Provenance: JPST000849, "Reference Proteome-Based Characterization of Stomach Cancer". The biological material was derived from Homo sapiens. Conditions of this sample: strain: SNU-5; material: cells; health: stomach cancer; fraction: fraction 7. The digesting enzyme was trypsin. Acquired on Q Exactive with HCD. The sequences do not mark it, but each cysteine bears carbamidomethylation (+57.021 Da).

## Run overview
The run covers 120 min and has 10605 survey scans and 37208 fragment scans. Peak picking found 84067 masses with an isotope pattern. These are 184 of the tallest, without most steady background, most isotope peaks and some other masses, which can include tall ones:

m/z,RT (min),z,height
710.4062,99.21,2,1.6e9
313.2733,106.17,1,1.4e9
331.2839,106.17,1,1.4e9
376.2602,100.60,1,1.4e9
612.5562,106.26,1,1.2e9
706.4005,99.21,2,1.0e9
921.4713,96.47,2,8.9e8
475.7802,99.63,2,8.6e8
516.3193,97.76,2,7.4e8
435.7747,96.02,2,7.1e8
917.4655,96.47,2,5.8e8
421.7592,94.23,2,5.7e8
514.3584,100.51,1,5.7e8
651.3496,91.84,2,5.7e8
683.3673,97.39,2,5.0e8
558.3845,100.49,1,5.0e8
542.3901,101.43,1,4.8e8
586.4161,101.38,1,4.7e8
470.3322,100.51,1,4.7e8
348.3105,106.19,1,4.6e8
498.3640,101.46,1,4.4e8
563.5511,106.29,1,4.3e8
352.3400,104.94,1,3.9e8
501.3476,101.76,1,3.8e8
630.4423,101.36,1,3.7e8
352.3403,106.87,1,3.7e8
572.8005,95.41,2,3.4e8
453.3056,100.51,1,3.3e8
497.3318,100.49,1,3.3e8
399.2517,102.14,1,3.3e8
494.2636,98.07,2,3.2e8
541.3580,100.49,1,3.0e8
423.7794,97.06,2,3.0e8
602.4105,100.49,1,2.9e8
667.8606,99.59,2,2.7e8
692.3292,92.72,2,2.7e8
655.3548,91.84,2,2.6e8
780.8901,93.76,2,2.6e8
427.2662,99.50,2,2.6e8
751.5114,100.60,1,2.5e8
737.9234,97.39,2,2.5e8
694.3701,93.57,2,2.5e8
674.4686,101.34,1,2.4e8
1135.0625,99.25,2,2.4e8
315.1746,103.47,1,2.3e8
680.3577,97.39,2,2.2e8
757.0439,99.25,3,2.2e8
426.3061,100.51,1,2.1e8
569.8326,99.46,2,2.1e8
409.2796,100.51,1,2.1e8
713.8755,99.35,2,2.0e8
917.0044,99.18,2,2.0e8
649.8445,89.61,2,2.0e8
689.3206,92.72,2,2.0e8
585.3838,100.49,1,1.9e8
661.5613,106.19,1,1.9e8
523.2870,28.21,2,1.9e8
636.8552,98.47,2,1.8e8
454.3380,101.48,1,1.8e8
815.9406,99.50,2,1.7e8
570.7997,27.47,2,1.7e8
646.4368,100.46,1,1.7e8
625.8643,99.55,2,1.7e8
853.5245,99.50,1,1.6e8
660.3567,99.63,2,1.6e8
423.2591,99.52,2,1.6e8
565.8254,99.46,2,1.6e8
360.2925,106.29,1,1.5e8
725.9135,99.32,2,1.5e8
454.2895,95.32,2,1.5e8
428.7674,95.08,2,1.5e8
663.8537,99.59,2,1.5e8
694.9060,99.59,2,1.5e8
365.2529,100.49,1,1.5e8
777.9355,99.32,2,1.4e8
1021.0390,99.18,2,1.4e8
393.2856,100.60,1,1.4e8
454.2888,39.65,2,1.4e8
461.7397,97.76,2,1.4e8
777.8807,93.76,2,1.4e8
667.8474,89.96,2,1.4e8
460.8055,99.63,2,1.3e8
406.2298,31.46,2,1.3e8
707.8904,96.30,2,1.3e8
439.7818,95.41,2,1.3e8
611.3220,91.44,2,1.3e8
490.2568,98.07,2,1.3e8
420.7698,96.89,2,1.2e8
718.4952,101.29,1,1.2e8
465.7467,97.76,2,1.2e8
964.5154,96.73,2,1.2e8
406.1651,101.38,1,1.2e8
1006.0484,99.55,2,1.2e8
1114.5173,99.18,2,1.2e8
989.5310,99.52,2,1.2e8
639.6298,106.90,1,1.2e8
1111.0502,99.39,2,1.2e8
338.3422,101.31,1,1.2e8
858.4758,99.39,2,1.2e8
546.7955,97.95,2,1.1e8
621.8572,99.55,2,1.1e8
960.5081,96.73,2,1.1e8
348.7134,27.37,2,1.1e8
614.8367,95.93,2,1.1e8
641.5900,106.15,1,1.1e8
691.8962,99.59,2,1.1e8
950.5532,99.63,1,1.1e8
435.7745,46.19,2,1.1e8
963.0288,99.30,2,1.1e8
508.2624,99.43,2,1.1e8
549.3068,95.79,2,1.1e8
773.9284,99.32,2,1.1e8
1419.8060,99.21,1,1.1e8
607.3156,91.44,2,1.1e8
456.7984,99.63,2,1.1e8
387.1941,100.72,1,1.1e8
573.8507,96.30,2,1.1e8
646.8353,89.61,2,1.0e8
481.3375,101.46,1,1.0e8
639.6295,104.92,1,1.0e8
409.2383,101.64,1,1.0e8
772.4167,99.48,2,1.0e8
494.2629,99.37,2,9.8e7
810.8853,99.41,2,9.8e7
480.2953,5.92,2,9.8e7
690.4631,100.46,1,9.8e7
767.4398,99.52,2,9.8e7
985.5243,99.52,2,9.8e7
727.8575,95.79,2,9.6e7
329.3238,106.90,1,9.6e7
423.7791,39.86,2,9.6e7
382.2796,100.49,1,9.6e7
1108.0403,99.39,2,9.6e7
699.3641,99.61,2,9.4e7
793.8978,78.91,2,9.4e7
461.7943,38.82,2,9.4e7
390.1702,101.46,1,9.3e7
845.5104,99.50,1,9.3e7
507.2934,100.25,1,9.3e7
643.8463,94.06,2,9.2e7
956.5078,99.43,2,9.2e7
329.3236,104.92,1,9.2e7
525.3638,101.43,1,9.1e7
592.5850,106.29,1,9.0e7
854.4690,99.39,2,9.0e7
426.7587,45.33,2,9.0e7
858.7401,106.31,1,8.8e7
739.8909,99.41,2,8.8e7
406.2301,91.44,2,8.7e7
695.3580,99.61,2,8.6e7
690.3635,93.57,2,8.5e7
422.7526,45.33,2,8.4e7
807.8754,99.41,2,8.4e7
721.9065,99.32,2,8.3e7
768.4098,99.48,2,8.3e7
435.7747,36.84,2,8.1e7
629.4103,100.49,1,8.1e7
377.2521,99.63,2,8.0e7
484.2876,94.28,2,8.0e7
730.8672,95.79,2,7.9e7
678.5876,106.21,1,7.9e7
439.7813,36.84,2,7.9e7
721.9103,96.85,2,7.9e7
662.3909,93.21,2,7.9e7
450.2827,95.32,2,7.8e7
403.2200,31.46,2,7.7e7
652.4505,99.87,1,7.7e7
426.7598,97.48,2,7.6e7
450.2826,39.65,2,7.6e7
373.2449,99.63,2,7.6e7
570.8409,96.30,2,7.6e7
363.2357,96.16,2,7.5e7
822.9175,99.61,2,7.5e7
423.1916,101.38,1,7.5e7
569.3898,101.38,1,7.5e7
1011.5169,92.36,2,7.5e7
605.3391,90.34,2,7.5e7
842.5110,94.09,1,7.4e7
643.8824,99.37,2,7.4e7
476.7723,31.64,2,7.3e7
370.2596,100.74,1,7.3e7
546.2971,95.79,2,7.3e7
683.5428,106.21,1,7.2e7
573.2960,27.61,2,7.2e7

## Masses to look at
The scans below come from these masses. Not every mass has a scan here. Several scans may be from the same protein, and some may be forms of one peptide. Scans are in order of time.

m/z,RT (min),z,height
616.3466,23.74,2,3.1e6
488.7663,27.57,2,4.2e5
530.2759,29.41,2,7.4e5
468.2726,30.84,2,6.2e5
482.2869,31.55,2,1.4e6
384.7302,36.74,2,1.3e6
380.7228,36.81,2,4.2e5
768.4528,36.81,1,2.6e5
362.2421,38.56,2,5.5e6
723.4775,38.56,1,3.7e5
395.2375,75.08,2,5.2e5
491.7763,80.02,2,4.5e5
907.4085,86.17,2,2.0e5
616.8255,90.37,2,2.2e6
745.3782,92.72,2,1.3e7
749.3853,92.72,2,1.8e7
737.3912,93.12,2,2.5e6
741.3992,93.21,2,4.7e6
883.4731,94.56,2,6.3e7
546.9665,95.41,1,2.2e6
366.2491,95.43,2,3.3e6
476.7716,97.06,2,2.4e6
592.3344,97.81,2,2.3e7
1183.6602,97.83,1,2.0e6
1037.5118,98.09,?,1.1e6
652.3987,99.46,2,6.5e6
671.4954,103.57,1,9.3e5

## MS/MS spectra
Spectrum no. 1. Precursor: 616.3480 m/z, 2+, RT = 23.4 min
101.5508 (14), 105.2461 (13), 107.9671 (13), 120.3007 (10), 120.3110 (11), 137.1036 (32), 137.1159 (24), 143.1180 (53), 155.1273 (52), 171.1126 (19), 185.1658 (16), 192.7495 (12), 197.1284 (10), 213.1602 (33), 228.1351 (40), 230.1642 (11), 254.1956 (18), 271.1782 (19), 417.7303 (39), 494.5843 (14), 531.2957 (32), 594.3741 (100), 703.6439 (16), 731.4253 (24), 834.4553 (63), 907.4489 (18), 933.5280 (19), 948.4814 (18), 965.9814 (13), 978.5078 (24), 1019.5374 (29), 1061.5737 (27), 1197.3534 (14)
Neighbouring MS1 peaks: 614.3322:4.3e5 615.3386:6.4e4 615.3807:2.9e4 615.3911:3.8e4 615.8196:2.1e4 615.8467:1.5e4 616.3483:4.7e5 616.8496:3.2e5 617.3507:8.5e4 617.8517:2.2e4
Fragment matches: y_1 (155.13) | y_2 (254.20) | y_6 (594.37) | y_7 (731.43) | y_9 (933.53) | y_11 (1061.57) | y_11++ (531.30) | b_2 (171.11) | b_3 (228.14) | b_10 (907.45) | b_11 (978.51) | y_1-H2O (137.12) | a_2 (143.12)
Candidate: GLGATTHPTAAVK[+8.0142]
Posterior probability: 99%

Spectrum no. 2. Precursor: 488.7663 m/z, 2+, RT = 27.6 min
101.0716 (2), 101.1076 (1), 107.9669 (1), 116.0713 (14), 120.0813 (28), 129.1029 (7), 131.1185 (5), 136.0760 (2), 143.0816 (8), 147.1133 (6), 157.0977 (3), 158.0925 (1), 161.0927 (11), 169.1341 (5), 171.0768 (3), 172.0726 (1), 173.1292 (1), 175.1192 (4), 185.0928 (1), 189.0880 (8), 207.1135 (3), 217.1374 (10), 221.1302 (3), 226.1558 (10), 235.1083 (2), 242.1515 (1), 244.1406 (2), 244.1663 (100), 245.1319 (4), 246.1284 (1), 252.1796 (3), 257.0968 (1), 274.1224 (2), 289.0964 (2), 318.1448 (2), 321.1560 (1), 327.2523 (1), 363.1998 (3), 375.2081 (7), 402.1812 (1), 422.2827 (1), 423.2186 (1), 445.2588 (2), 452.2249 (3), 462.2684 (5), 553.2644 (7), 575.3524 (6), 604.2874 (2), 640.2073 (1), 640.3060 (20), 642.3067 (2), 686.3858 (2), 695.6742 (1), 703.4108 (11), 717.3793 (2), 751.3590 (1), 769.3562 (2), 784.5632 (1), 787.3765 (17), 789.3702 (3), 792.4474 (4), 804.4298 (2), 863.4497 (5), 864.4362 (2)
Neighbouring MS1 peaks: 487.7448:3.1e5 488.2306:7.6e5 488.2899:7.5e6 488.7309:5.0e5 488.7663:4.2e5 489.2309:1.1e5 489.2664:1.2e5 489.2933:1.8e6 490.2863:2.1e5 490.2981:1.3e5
Fragment matches: y_1 (175.12) | y_3 (363.20) | y_4 (462.27) | y_5 (575.35) | y_6 (703.41) | y_7 (863.45) | b_2 (274.12) | b_3 (402.18) | y_1-NH3 (158.09) | y_6-NH3 (686.39) | y_7-H2O++ (423.22) | a_2 (246.13) | Q immonium (101.07)
Candidate: ICQIVSTR
Posterior probability: 90%

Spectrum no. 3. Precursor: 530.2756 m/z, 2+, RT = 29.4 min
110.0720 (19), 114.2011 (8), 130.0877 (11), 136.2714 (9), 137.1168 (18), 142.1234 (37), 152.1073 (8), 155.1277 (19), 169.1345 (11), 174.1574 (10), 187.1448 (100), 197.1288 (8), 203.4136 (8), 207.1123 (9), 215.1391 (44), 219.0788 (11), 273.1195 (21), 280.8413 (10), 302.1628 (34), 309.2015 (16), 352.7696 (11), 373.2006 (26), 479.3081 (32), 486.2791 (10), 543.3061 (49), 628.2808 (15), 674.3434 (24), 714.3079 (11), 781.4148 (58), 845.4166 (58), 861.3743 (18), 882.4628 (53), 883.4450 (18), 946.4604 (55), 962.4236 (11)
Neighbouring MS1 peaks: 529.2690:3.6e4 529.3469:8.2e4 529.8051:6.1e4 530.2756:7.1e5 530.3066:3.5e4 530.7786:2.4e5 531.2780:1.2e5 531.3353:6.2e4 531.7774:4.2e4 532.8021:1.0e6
Fragment matches: y_1 (155.13) | y_2 (302.16) | y_3 (373.20) | y_5 (543.31) | y_6 (674.34) | y_8 (845.42) | y_9 (946.46) | b_2 (215.14) | y_1-H2O (137.12) | y_3-CH4SO (309.20) | y_5-CH4SO (479.31) | y_8-CH4SO (781.41) | y_9-CH4SO (882.46) | b_2-H2O (197.13) | a_2 (187.14) | AM[+15.9949] internal (219.08) | TGN internal (273.12)
Candidate: ITGNMGLAM[+15.9949]K[+8.0142]
Posterior probability: 99%

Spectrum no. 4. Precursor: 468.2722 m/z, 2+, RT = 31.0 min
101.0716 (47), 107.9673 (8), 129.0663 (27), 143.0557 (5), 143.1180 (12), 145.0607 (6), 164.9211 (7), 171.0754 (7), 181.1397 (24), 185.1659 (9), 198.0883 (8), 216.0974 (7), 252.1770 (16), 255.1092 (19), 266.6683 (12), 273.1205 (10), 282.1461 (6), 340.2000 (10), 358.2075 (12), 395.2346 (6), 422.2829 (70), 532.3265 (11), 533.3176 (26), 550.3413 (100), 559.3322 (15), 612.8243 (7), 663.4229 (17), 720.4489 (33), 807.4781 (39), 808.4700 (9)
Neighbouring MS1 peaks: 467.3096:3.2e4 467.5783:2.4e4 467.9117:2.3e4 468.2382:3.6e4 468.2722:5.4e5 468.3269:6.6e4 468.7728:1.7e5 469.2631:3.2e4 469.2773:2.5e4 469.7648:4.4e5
Fragment matches: y_1 (181.14) | y_2 (252.18) | y_4 (422.28) | y_5 (550.34) | y_6 (663.42) | y_7 (720.45) | y_8 (807.48) | b_2 (129.07) | b_3 (216.10) | b_4 (273.12) | y_5-NH3 (533.32) | y_8-H2O++ (395.23) | b_3-H2O (198.09) | b_4-H2O (255.11) | a_2 (101.07) | SG internal (145.06)
Candidate: GASGIQGLAR[+6.0201]
Posterior probability: 99%

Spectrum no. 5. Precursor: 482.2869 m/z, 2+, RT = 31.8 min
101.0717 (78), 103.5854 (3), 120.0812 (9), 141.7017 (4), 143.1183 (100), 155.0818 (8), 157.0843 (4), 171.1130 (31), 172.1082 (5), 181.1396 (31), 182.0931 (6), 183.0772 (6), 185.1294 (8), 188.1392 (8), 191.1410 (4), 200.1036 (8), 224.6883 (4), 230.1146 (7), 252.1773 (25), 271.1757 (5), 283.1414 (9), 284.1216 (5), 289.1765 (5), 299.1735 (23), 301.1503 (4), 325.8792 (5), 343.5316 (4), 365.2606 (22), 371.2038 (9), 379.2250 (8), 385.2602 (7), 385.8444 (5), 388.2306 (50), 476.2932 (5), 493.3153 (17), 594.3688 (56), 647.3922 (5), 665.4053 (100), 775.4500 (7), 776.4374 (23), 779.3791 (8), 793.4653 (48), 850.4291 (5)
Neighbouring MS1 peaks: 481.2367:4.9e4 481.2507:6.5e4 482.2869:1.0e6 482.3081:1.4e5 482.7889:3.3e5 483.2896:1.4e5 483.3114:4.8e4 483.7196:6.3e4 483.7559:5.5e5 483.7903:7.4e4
Fragment matches: y_1 (181.14) | y_2 (252.18) | y_3 (365.26) | y_4 (493.32) | y_5 (594.37) | y_6 (665.41) | y_7 (793.47) | b_2 (171.11) | b_3 (299.17) | y_4-NH3 (476.29) | y_5-NH3++ (289.18) | y_6-H2O (647.39) | y_7-H2O (775.45) | y_7-NH3 (776.44) | y_7-H2O++ (388.23) | a_2 (143.12) | a_3 (271.18) | QA-CO internal (172.11) | LA internal (185.13) | QA internal (200.10) | TQ internal (230.11) | QAT-H2O internal (283.14) | QAT internal (301.15) | Q immonium (101.07)
Candidate: GLQATQLAR[+6.0201]
Posterior probability: 99%

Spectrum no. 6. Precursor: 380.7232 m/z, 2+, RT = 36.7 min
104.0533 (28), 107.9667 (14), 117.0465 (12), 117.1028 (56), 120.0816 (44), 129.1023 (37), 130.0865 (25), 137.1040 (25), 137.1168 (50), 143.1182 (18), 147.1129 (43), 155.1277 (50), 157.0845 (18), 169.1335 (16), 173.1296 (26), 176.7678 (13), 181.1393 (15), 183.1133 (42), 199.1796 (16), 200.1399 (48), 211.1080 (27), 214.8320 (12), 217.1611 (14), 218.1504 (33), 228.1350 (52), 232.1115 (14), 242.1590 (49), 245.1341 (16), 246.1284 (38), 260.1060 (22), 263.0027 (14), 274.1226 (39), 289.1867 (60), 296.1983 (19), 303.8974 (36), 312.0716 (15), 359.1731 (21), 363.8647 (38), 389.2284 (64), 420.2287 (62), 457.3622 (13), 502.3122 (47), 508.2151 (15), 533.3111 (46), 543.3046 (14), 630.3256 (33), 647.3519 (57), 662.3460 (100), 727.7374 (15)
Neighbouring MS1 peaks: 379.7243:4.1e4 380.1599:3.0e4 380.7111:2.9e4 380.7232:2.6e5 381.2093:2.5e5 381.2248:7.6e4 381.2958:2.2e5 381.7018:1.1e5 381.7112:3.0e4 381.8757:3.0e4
Fragment matches: y_1 (147.11) | y_2 (218.15) | y_3 (289.19) | y_4 (420.23) | y_5 (533.31) | y_6 (647.35) | b_2 (228.14) | b_5 (543.30) | y_1-H2O (129.10) | y_1-NH3 (130.09) | y_6-NH3 (630.33) | b_2-NH3 (211.11) | a_2 (200.14) | MAA internal (274.12) | NIM internal (359.17) | M immonium (104.05)
Candidate: LNIMAAK
Posterior probability: 99%

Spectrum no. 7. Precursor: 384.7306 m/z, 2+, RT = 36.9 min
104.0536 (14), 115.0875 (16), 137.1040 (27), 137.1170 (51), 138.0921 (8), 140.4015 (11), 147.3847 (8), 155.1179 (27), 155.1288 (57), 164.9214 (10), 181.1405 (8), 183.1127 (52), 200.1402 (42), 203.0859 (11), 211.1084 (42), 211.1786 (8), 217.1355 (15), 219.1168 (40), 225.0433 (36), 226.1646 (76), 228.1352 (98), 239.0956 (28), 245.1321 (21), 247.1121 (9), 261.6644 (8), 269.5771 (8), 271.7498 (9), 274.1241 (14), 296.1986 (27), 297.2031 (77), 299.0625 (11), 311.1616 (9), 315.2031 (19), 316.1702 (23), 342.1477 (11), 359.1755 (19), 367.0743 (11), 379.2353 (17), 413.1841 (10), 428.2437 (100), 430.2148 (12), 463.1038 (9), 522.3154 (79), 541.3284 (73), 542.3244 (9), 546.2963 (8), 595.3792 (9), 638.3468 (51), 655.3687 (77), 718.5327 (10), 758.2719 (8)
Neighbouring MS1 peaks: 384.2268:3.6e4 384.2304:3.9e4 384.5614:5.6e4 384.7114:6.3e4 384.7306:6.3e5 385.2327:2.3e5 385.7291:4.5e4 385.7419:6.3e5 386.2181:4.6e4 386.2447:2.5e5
Against scan 6, the neutral mass is about 8.01 Da heavier. Recurring here: that scan's b_2. Moved by the same mass: that scan's y_1 to 155.13, y_2 to 226.16, y_3 to 297.20, y_4 to 428.24, y_5 to 541.33.
Fragment matches: y_1 (155.13) | y_2 (226.16) | y_3 (297.20) | y_4 (428.24) | y_5 (541.33) | y_6 (655.37) | b_2 (228.14) | y_1-H2O (137.12) | y_6-NH3 (638.35) | b_2-NH3 (211.11) | a_2 (200.14) | MA internal (203.09) | IM internal (245.13) | MAA internal (274.12) | IMA internal (316.17) | NIM internal (359.18) | NIMA internal (430.21) | M immonium (104.05)
Candidate: LNIMAAK[+8.0142]
Posterior probability: 99%

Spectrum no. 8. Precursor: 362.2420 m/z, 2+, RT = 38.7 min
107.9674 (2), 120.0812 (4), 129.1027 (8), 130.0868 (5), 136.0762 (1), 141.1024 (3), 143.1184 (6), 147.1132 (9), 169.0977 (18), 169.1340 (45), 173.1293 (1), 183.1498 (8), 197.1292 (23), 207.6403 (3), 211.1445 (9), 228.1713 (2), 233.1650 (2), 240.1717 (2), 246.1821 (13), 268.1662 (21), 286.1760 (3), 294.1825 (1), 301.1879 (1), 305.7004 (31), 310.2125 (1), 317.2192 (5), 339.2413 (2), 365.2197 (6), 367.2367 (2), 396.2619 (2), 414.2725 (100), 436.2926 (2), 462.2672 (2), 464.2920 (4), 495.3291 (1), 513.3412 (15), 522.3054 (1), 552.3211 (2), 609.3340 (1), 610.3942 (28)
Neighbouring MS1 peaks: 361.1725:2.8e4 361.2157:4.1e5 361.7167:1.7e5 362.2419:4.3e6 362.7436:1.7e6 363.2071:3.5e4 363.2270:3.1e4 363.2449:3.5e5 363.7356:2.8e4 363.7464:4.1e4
Fragment matches: y_1 (147.11) | y_2 (246.18) | y_3 (317.22) | y_4 (414.27) | y_4++ (207.64) | y_5 (513.34) | y_6 (610.39) | y_6++ (305.70) | b_2 (211.14) | b_3 (310.21) | y_1-H2O (129.10) | y_1-NH3 (130.09) | y_2-H2O (228.17) | y_4-H2O (396.26) | a_2 (183.15) | PA-CO internal (141.10) | PA internal (169.10) | PV-CO internal (169.13) | PV internal (197.13) | VPA internal (268.17) | PVP internal (294.18) | PVPA internal (365.22) | VPAV internal (367.24)
Candidate: LPVPAVK
Posterior probability: 99%

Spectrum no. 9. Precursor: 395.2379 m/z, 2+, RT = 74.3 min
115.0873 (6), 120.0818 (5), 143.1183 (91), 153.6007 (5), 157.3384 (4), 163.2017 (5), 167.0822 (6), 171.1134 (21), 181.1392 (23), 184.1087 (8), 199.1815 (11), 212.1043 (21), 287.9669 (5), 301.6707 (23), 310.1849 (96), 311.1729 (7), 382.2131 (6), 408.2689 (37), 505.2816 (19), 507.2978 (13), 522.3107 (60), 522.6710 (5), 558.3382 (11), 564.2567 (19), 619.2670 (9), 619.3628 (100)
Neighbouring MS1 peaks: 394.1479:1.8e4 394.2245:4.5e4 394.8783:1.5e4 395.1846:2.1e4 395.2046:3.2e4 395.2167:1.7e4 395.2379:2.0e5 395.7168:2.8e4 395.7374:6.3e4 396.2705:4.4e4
Fragment matches: y_1 (181.14) | y_3 (408.27) | y_4 (522.31) | y_5 (619.36) | y_5++ (310.18) | b_2 (171.11) | b_4 (382.21) | y_4-NH3 (505.28) | y_5-NH3++ (301.67) | a_2 (143.12) | PN-CO internal (184.11) | PN internal (212.10) | PNV internal (311.17)
Candidate: GLPNVQR[+6.0201]
Posterior probability: 95%

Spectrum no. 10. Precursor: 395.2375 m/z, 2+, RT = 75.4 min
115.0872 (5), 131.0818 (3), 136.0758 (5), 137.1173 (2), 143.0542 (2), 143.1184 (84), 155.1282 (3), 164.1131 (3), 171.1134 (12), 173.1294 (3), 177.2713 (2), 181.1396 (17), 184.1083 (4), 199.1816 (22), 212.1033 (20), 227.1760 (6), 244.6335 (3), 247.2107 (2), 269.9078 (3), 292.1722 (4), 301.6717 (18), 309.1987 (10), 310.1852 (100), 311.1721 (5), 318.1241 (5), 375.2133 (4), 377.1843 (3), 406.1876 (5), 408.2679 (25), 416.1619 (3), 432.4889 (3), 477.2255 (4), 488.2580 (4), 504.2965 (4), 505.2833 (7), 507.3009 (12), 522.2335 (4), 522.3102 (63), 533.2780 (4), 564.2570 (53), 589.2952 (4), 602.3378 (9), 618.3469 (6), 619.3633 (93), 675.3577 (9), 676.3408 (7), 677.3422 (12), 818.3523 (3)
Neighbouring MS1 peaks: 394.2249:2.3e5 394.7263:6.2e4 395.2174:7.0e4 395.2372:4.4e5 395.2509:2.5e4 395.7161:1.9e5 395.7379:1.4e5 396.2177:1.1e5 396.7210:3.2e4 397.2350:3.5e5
The same precursor as scan 9. The peaks in common include scan 9's b_2, y_1, y_3, y_4, y_5 and y_5++.
Fragment matches: y_1 (181.14) | y_2 (309.20) | y_3 (408.27) | y_4 (522.31) | y_5 (619.36) | y_5++ (310.19) | b_2 (171.11) | y_1-NH3 (164.11) | y_2-NH3 (292.17) | y_4-H2O (504.30) | y_4-NH3 (505.28) | y_5-NH3 (602.34) | y_5-NH3++ (301.67) | a_2 (143.12) | PN-CO internal (184.11) | PN internal (212.10) | PNV internal (311.17)
Candidate: GLPNVQR[+6.0201]
Posterior probability: 99%

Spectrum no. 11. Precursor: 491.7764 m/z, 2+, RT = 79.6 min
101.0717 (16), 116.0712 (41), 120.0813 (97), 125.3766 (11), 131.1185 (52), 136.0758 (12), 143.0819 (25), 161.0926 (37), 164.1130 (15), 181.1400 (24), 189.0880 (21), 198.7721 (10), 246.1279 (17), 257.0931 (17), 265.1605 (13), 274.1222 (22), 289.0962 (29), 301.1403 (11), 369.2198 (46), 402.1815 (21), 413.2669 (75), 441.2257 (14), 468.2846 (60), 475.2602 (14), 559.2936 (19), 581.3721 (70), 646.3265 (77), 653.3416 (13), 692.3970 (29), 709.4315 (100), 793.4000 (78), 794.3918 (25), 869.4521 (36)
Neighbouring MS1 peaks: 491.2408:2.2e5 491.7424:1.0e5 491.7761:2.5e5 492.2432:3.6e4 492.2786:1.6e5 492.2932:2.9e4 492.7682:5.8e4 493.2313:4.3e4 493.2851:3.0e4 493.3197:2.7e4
Compared with scan 2, the neutral mass is about 6.02 Da heavier. Shared peaks include scan 2's b_2 and b_3. Shifted by that mass: that scan's y_1 to 181.14, y_3 to 369.22, y_4 to 468.28, y_5 to 581.37, y_6 to 709.43.
Fragment matches: y_1 (181.14) | y_3 (369.22) | y_4 (468.28) | y_5 (581.37) | y_6 (709.43) | b_2 (274.12) | b_3 (402.18) | y_1-NH3 (164.11) | y_2-NH3 (265.16) | a_2 (246.13) | Q immonium (101.07)
Candidate: ICQIVSTR[+6.0201]
Posterior probability: 99%

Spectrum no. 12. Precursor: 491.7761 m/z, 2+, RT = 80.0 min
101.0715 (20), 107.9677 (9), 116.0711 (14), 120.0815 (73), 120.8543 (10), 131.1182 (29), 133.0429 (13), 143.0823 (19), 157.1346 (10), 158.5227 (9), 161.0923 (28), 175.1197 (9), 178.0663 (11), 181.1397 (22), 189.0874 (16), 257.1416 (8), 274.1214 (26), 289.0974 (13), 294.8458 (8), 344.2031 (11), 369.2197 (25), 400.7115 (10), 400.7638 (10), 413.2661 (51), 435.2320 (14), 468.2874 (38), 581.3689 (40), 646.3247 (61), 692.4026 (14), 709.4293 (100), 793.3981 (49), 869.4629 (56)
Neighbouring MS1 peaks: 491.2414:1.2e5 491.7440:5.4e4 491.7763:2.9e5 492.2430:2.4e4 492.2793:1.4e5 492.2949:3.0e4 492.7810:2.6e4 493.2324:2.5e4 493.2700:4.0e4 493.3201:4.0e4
The same precursor as scan 11 and at about the same time. Shared peaks include scan 11's b_2, y_1, y_3, y_4, y_5 and y_6.
Fragment matches: y_1 (181.14) | y_3 (369.22) | y_4 (468.29) | y_5 (581.37) | y_6 (709.43) | y_7 (869.46) | y_7++ (435.23) | b_2 (274.12) | y_6-NH3 (692.40) | ST-CO internal (161.09) | ST internal (189.09) | CQ internal (289.10) | Q immonium (101.07) | C(cam) immonium (133.04)
Candidate: ICQIVSTR[+6.0201]
Posterior probability: 99%

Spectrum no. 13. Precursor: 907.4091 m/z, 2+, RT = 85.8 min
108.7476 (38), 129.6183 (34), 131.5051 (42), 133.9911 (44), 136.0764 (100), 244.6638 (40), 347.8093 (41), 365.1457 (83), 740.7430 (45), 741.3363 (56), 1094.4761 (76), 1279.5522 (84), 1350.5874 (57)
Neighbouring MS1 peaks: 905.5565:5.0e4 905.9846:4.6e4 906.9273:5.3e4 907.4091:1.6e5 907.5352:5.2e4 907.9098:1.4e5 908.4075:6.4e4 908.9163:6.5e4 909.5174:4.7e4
Fragment matches: y_9 (1094.48) | y_11 (1279.55) | y_12 (1350.59) | b_3 (365.15) | Y immonium (136.08)
Candidate: NSYVAGQYDDAASYQR[+6.0201]
Posterior probability: 90%

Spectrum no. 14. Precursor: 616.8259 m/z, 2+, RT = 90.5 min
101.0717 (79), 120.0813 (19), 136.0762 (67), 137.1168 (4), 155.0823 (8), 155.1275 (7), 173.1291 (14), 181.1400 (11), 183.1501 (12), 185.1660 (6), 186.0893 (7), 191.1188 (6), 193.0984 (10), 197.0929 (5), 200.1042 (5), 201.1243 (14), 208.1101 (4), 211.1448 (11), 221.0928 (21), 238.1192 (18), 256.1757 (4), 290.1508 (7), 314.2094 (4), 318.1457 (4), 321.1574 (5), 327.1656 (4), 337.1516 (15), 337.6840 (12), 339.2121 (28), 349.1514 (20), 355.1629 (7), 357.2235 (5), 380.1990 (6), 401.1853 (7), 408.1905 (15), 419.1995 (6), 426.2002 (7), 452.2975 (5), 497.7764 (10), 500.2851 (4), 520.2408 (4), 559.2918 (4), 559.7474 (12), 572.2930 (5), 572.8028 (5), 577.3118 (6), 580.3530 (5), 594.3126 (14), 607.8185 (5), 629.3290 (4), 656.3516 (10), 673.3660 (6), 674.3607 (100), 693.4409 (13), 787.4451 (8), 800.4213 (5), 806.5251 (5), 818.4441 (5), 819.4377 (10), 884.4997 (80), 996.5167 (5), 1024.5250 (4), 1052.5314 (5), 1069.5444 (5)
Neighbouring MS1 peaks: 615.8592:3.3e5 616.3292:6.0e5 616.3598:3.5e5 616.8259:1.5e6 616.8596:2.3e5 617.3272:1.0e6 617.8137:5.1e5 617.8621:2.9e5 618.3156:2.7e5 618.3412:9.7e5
Fragment matches: y_1 (155.13) | y_2 (256.18) | y_3 (357.22) | y_5 (577.31) | y_6 (674.36) | y_6++ (337.68) | y_7 (787.45) | y_8 (884.50) | b_2 (221.09) | b_3 (349.15) | b_5 (559.29) | y_1-H2O (137.12) | y_3-H2O (339.21) | y_9-H2O++ (497.78) | a_2 (193.10) | a_3 (321.16) | precursor-H2O++ (607.82) | PG internal (155.08) | PL-CO internal (183.15) | GQ internal (186.09) | PL internal (211.14) | PGY internal (318.15) | PGYTT internal (520.24) | PLPGYT internal (629.33) | Q immonium (101.07) | Y immonium (136.08)
Candidate: YGQPLPGYTTK[+8.0142]
Posterior probability: 99%

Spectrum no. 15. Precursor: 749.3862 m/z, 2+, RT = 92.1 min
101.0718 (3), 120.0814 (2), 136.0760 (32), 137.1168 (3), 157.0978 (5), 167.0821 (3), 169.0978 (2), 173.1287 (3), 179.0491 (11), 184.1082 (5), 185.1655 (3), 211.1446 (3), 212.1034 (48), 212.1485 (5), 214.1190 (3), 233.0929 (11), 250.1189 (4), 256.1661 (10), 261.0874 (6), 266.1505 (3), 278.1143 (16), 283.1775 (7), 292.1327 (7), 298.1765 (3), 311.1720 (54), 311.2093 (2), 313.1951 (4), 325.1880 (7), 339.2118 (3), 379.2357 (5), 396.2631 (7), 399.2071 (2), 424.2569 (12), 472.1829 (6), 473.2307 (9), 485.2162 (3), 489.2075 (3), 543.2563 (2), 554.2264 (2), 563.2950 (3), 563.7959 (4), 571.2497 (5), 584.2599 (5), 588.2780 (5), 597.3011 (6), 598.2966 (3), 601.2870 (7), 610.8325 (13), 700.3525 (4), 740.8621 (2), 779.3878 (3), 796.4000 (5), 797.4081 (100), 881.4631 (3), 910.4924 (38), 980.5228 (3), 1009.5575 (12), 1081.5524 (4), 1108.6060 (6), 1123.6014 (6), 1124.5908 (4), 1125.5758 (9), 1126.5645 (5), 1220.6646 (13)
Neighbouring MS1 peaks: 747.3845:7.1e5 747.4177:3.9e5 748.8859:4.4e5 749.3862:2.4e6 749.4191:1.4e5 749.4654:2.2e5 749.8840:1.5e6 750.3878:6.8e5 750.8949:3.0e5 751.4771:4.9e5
Fragment matches: y_2 (212.15) | y_3 (313.20) | y_4 (473.23) | y_5 (601.29) | y_6 (700.35) | y_7 (797.41) | y_7++ (399.21) | y_8 (910.49) | y_9 (1009.56) | y_10 (1123.60) | y_11 (1220.66) | y_11++ (610.83) | b_2 (278.11) | b_4 (489.21) | b_5 (588.28) | y_1-H2O (137.12) | y_5-NH3 (584.26) | y_7-H2O (779.39) | b_2-NH3 (261.09) | b_4-NH3 (472.18) | b_5-NH3 (571.25) | a_2 (250.12) | precursor-NH3++ (740.86) | NP-CO internal (184.11) | LP internal (211.14) | NP internal (212.10) | NV internal (214.12) | PNV internal (311.17) | PVQ internal (325.19) | PNVL internal (424.26) | PVQC internal (485.22) | Q immonium (101.07) | Y immonium (136.08)
Candidate: YNPNVLPVQCTGK[+8.0142]
Posterior probability: 99%

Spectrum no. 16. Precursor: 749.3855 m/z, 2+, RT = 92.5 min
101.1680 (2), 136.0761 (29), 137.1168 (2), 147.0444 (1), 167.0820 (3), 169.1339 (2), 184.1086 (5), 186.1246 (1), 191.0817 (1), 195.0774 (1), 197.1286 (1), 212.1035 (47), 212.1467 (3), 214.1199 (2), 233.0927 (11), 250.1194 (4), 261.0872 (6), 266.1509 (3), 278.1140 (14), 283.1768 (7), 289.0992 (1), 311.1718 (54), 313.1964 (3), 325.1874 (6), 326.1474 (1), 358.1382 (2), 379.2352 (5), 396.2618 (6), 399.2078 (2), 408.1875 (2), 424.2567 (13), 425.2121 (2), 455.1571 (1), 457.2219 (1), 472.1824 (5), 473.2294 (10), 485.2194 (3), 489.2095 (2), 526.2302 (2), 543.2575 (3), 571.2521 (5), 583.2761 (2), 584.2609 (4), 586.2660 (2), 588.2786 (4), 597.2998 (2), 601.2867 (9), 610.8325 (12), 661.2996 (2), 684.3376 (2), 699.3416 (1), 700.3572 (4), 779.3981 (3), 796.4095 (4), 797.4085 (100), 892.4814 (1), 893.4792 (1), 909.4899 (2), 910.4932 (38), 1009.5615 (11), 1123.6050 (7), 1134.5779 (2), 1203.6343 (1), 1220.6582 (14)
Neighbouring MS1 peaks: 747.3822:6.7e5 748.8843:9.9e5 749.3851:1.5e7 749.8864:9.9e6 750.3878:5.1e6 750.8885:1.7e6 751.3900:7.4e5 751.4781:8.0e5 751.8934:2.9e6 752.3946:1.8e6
Same precursor as scan 15 and at about the same time. The peaks in common include that scan's y_6, y_7, y_7++, y_8, y_9, y_10, y_11 and y_11++.
Fragment matches: y_2 (212.15) | y_3 (313.20) | y_4 (473.23) | y_5 (601.29) | y_6 (700.36) | y_7 (797.41) | y_7++ (399.21) | y_8 (910.49) | y_9 (1009.56) | y_10 (1123.61) | y_11 (1220.66) | y_11++ (610.83) | b_2 (278.11) | b_4 (489.21) | b_5 (588.28) | y_1-H2O (137.12) | y_5-H2O (583.28) | y_5-NH3 (584.26) | y_7-H2O (779.40) | y_8-H2O (892.48) | y_11-NH3 (1203.63) | b_2-NH3 (261.09) | b_3-NH3 (358.14) | b_4-NH3 (472.18) | b_5-NH3 (571.25) | b_6-NH3 (684.34) | a_2 (250.12) | PV-CO internal (169.13) | NP-CO internal (184.11) | NV-CO internal (186.12) | PV internal (197.13) | NP internal (212.10) | NV internal (214.12) | QC internal (289.10) | PNV internal (311.17) | PVQ internal (325.19) | NPN internal (326.15) | PNVL internal (424.26) | NPNV internal (425.21) | PVQC internal (485.22) | PVQCT internal (586.27) | Y immonium (136.08) | y_8-H2O iso1 (893.48)
Candidate: YNPNVLPVQCTGK[+8.0142]
Posterior probability: 99%

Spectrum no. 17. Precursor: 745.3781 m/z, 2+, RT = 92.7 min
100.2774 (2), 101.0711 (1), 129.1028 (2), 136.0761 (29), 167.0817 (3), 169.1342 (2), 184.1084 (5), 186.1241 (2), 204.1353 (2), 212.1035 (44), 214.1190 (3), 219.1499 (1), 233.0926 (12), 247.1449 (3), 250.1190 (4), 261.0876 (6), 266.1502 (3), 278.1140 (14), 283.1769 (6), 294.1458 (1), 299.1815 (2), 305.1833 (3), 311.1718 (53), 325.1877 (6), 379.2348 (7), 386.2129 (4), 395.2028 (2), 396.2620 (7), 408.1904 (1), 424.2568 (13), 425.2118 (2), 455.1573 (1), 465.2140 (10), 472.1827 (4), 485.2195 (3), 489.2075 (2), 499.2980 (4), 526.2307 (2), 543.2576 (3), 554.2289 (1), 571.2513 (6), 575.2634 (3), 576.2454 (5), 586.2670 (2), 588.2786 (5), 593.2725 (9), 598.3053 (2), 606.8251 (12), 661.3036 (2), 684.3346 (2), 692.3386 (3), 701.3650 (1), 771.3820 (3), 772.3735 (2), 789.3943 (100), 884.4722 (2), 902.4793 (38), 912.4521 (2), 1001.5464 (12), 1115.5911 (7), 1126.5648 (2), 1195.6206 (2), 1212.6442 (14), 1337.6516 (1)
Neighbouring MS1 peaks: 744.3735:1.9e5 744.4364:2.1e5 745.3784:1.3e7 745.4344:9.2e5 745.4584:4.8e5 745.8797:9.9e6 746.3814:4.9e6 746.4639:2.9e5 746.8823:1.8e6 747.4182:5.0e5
Relative to scan 16, the neutral mass is about 8.01 Da lighter. The peaks in common include scan 16's b_2, b_4 and b_5. Moved by the same mass: that scan's y_2 to 204.14, y_3 to 305.18, y_4 to 465.21, y_5 to 593.27, y_6 to 692.34.
Fragment matches: y_2 (204.14) | y_3 (305.18) | y_4 (465.21) | y_5 (593.27) | y_6 (692.34) | y_7 (789.39) | y_7++ (395.20) | y_8 (902.48) | y_9 (1001.55) | y_10 (1115.59) | y_11 (1212.64) | y_11++ (606.83) | b_2 (278.11) | b_4 (489.21) | b_5 (588.28) | b_6 (701.37) | y_1-H2O (129.10) | y_2-H2O (186.12) | y_5-H2O (575.26) | y_5-NH3 (576.25) | y_7-H2O (771.38) | y_7-NH3 (772.37) | y_8-H2O (884.47) | y_11-NH3 (1195.62) | b_2-NH3 (261.09) | b_4-NH3 (472.18) | b_5-NH3 (571.25) | b_6-NH3 (684.33) | a_2 (250.12) | NP-CO internal (184.11) | NP internal (212.10) | NV internal (214.12) | PNV internal (311.17) | PVQ internal (325.19) | PNVL internal (424.26) | PVQC internal (485.22) | PVQCT internal (586.27) | Q immonium (101.07) | Y immonium (136.08)
Candidate: YNPNVLPVQCTGK
Posterior probability: 99%

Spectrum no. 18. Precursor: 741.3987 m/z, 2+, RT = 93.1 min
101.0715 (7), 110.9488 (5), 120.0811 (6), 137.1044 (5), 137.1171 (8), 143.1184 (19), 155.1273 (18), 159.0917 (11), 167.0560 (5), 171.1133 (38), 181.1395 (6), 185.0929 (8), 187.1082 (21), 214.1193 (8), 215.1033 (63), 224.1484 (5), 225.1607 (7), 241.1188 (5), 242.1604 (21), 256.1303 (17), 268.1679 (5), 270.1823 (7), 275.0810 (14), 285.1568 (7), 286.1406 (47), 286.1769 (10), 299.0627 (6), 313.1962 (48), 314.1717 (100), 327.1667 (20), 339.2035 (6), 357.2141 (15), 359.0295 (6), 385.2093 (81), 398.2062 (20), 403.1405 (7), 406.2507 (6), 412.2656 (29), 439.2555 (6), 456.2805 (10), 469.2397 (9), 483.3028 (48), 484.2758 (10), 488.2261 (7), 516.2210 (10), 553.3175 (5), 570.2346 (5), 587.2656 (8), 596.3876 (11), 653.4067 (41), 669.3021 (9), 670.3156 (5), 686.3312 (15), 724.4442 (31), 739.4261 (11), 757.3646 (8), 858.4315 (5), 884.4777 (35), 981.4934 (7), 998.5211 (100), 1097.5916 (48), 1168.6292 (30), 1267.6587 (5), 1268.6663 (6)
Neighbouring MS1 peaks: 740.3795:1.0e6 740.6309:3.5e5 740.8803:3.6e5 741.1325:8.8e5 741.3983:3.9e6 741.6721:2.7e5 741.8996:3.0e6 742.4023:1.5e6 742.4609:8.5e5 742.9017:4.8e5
Fragment matches: y_1 (155.13) | y_2 (242.16) | y_3 (313.20) | y_4 (412.27) | y_5 (483.30) | y_6 (596.39) | y_7 (653.41) | y_8 (724.44) | y_9 (884.48) | y_10 (998.52) | y_11 (1097.59) | y_12 (1168.63) | b_2 (215.10) | b_3 (314.17) | b_4 (385.21) | b_5 (484.28) | y_1-H2O (137.12) | y_2-H2O (224.15) | b_10-H2O (981.49) | a_2 (187.11) | a_3 (286.18) | a_4 (357.21) | a_5 (456.28) | VA-CO internal (143.12) | VA internal (171.11) | VN internal (214.12) | VAV internal (270.18) | NC internal (275.08) | AVN internal (285.16) | DVA internal (286.14) | NCAG internal (403.14)
Candidate: VDVAVNCAGIAVASK[+8.0142]
Posterior probability: 99%

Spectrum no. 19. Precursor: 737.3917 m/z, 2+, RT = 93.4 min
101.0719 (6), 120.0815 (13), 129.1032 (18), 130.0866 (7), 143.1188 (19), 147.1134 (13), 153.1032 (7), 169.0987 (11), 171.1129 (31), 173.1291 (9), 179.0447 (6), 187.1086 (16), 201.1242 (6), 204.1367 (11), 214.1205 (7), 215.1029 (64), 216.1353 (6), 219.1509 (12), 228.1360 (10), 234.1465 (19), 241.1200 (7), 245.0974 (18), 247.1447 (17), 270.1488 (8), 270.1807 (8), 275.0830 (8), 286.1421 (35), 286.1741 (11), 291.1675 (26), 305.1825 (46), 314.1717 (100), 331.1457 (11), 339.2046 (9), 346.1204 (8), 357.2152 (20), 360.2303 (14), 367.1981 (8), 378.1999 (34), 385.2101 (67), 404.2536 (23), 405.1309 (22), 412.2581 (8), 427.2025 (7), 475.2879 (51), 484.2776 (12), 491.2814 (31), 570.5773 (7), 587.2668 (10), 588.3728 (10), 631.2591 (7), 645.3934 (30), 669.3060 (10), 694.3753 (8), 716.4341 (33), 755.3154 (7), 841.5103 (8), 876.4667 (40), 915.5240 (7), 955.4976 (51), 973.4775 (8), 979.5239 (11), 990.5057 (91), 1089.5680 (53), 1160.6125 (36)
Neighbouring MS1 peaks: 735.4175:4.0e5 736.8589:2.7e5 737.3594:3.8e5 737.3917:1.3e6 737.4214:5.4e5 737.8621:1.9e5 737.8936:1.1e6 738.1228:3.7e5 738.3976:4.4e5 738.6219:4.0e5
Compared with scan 18, the neutral mass is about 8.01 Da lighter. The peaks in common include that scan's b_2, b_3, b_4 and b_5. Moved by the same mass: that scan's y_1 to 147.11, y_2 to 234.15, y_3 to 305.18, y_4 to 404.25, y_5 to 475.29.
Fragment matches: y_1 (147.11) | y_2 (234.15) | y_3 (305.18) | y_4 (404.25) | y_5 (475.29) | y_6 (588.37) | y_7 (645.39) | y_8 (716.43) | y_9 (876.47) | y_10 (990.51) | y_11 (1089.57) | y_12 (1160.61) | b_2 (215.10) | b_3 (314.17) | b_4 (385.21) | b_5 (484.28) | y_1-H2O (129.10) | y_1-NH3 (130.09) | y_2-H2O (216.14) | y_10-NH3 (973.48) | b_4-H2O (367.20) | a_2 (187.11) | a_3 (286.17) | a_4 (357.22) | VA-CO internal (143.12) | VA internal (171.11) | VN internal (214.12) | VAV internal (270.18) | NC internal (275.08) | DVA internal (286.14) | NCA internal (346.12)
Candidate: VDVAVNCAGIAVASK
Posterior probability: 99%

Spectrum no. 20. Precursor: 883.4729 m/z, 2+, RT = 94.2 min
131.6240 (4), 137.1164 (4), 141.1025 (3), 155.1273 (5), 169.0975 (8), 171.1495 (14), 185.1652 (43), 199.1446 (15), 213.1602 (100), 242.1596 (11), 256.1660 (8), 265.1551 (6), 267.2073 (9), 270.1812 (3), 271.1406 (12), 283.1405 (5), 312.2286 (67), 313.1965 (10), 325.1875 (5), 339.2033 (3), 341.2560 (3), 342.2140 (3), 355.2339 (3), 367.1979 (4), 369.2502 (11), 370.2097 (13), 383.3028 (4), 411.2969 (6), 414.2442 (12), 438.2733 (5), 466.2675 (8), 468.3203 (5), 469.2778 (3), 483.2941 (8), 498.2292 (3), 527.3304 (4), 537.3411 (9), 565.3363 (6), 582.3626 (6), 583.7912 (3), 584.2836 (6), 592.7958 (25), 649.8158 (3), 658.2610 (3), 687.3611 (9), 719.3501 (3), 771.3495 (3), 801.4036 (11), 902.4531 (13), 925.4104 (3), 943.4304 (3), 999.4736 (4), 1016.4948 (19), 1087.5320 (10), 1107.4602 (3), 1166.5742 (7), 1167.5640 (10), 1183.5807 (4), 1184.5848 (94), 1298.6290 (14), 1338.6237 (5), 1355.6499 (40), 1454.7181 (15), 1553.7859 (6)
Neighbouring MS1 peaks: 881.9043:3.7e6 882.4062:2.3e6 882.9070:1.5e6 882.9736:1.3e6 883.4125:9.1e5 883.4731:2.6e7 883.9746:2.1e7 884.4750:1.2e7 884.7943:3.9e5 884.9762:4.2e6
Fragment matches: y_1 (155.13) | y_2 (242.16) | y_3 (313.20) | y_4 (414.24) | y_5 (527.33) | y_6 (687.36) | y_7 (801.40) | y_8 (902.45) | y_9 (1016.49) | y_10 (1087.53) | y_11 (1184.58) | y_11++ (592.80) | y_12 (1298.63) | y_12++ (649.82) | y_13 (1355.65) | y_14 (1454.72) | y_15 (1553.79) | b_2 (213.16) | b_3 (312.23) | b_4 (411.30) | b_5 (468.32) | b_6 (582.36) | y_1-H2O (137.12) | y_9-NH3 (999.47) | y_11-H2O (1166.57) | y_11-NH3 (1167.56) | y_11-H2O++ (583.79) | y_11-NH3++ (584.28) | y_13-NH3 (1338.62) | y_14-NH3++ (719.35) | b_6-NH3 (565.34) | a_2 (185.17) | a_4 (383.30) | PA-CO internal (141.10) | PA internal (169.10) | VV-CO internal (171.15) | VV internal (199.14) | VVG internal (256.17) | VGN internal (271.14) | NPA internal (283.14) | IVVG internal (369.25) | VVGN internal (370.21) | PANTN internal (498.23) | PANTNC internal (658.26)
Candidate: VIVVGNPANTNCLTASK[+8.0142]
Posterior probability: 99%

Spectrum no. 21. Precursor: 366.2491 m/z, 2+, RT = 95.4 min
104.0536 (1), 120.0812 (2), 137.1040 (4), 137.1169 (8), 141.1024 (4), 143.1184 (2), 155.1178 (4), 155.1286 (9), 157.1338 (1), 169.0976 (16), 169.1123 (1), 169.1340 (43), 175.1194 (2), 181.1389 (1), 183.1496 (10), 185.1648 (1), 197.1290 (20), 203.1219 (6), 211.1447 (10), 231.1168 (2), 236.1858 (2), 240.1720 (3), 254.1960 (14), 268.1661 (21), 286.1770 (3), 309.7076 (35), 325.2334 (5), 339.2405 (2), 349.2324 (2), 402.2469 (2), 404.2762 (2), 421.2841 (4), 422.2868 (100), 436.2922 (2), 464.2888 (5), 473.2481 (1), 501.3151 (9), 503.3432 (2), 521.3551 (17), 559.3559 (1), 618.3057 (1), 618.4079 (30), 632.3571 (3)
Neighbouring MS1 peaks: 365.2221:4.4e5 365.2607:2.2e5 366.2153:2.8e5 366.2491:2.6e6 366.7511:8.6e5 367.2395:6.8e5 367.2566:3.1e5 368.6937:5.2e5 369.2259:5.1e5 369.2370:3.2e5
Against scan 8, this peptide measures about 8.01 Da heavier. Shared peaks include scan 8's b_2. Shifted by that mass: that scan's y_1 to 155.13, y_2 to 254.20, y_3 to 325.23, y_4 to 422.29, y_5 to 521.36.
Fragment matches: y_1 (155.13) | y_2 (254.20) | y_3 (325.23) | y_4 (422.29) | y_5 (521.36) | y_6 (618.41) | y_6++ (309.71) | b_2 (211.14) | y_1-H2O (137.12) | y_2-H2O (236.19) | y_4-H2O (404.28) | b_6-H2O (559.36) | a_2 (183.15) | PA-CO internal (141.10) | PA internal (169.10) | PV-CO internal (169.13) | PV internal (197.13) | VPA internal (268.17) | PVPAV internal (464.29)
Candidate: LPVPAVK[+8.0142]
Posterior probability: 99%

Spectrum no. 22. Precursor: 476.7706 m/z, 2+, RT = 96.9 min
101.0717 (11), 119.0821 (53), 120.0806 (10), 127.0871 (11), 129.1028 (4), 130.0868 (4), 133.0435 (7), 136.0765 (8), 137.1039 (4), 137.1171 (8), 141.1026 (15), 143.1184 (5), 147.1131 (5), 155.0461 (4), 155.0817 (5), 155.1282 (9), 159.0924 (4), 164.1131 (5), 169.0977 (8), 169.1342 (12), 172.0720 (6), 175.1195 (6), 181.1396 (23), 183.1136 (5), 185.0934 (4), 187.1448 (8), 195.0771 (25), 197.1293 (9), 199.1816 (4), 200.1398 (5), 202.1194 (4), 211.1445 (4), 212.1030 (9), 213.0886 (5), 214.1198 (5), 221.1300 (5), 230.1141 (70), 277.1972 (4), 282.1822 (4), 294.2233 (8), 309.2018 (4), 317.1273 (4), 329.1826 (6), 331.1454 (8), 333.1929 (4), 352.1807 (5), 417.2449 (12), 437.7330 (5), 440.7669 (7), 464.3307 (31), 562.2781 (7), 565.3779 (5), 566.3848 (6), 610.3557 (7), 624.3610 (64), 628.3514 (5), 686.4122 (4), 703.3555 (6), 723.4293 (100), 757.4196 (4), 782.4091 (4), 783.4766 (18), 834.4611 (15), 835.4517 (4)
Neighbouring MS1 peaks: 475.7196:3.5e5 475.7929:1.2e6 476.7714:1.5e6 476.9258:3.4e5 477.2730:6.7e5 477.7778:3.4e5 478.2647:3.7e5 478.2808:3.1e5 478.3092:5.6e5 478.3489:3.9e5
Fragment matches: y_1 (181.14) | y_2 (294.22) | y_4 (464.33) | y_5 (624.36) | y_6 (723.43) | b_2 (230.11) | b_3 (329.18) | y_1-NH3 (164.11) | y_2-NH3 (277.20) | y_7-NH3 (834.46) | b_2-H2O (212.10) | b_2-NH3 (213.09) | a_2 (202.12) | VCG internal (317.13) | CGI internal (331.15) | Q immonium (101.07) | C(cam) immonium (133.04)
Candidate: TQVCGILR[+6.0201]
Posterior probability: 99%

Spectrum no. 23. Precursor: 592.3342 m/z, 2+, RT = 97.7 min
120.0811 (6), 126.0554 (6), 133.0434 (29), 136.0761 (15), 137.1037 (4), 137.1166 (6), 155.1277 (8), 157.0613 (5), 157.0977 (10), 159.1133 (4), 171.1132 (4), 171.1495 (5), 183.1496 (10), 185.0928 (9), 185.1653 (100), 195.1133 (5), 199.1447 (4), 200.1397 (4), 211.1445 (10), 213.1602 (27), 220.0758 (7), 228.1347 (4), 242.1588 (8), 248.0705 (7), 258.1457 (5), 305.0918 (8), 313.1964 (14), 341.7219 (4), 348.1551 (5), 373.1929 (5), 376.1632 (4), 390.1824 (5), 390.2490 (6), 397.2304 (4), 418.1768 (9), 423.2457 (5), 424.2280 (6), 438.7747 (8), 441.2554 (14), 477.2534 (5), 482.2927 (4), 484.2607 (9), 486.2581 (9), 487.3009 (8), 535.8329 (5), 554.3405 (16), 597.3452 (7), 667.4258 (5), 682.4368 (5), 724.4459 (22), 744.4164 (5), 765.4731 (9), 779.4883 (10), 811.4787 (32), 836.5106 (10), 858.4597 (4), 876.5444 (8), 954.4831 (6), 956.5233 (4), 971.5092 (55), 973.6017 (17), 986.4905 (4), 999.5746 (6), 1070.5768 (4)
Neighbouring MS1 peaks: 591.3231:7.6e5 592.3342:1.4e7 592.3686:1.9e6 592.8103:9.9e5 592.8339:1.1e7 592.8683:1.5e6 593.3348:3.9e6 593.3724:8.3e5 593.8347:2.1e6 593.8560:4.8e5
Fragment matches: y_1 (155.13) | y_2 (242.16) | y_3 (313.20) | y_4 (441.26) | y_5 (554.34) | y_6 (667.43) | y_7 (724.45) | y_8 (811.48) | y_9 (971.51) | y_9++ (486.26) | y_10 (1070.58) | b_2 (213.16) | b_3 (373.19) | y_1-H2O (137.12) | y_4-H2O (423.25) | y_4-NH3 (424.23) | y_9-NH3 (954.48) | y_9-H2O++ (477.25) | a_2 (185.17) | GL internal (171.11) | CS-CO internal (220.08) | CS internal (248.07) | SGL internal (258.15) | CSG internal (305.09) | CSGL internal (418.18) | C(cam) immonium (133.04)
Candidate: LVCSGLLQASK[+8.0142]
Posterior probability: 99%

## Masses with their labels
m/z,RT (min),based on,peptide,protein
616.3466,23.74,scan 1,GLGATTHPTAAVK[+8.0142],HK2
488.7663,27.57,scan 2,ICQIVSTR,HK2
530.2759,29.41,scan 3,ITGNMGLAM[+15.9949]K[+8.0142],SCP2
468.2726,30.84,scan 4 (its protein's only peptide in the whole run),GASGIQGLAR[+6.0201],CAPS (rests on one peptide)
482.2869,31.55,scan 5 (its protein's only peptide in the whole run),GLQATQLAR[+6.0201],TSTD1 (rests on one peptide)
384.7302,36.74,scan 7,LNIMAAK[+8.0142],CTNNA1
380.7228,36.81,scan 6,LNIMAAK,CTNNA1
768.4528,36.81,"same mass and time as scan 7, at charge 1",LNIMAAK[+8.0142],CTNNA1
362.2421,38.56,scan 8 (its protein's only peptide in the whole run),LPVPAVK,CPT1A (rests on one peptide)
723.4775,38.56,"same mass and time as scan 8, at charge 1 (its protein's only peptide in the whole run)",LPVPAVK,CPT1A (rests on one peptide)
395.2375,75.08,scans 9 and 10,GLPNVQR[+6.0201],IDH1
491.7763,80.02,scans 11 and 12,ICQIVSTR[+6.0201],HK2
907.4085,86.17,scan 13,NSYVAGQYDDAASYQR[+6.0201],G6PD
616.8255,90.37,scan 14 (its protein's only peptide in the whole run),YGQPLPGYTTK[+8.0142],IGFBP3 (rests on one peptide)
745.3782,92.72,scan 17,YNPNVLPVQCTGK,ATP1B1
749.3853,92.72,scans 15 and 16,YNPNVLPVQCTGK[+8.0142],ATP1B1
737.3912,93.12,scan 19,VDVAVNCAGIAVASK,HSD17B10
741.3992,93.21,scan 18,VDVAVNCAGIAVASK[+8.0142],HSD17B10
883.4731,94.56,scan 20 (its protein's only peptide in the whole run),VIVVGNPANTNCLTASK[+8.0142],MDH1 (rests on one peptide)
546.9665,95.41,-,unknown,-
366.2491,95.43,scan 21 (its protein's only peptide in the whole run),LPVPAVK[+8.0142],CPT1A (rests on one peptide)
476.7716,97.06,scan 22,TQVCGILR[+6.0201],G6PD
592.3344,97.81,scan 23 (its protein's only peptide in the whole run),LVCSGLLQASK[+8.0142],PCYOX1 (rests on one peptide)
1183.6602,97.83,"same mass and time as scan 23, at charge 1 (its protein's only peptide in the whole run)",LVCSGLLQASK[+8.0142],PCYOX1 (rests on one peptide)
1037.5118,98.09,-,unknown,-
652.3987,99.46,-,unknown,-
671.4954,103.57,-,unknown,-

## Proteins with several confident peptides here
- Scans 1, 2, 11 and 12: 2 peptides of Hexokinase-2 (HK2, P52789). These scans cover residues 50-62 and 374-381 of its 917 residues.
- Scans 13 and 22: 2 peptides of Glucose-6-phosphate 1-dehydrogenase (G6PD, P11413). These scans cover residues 10-17 and 105-120 of its 515 residues.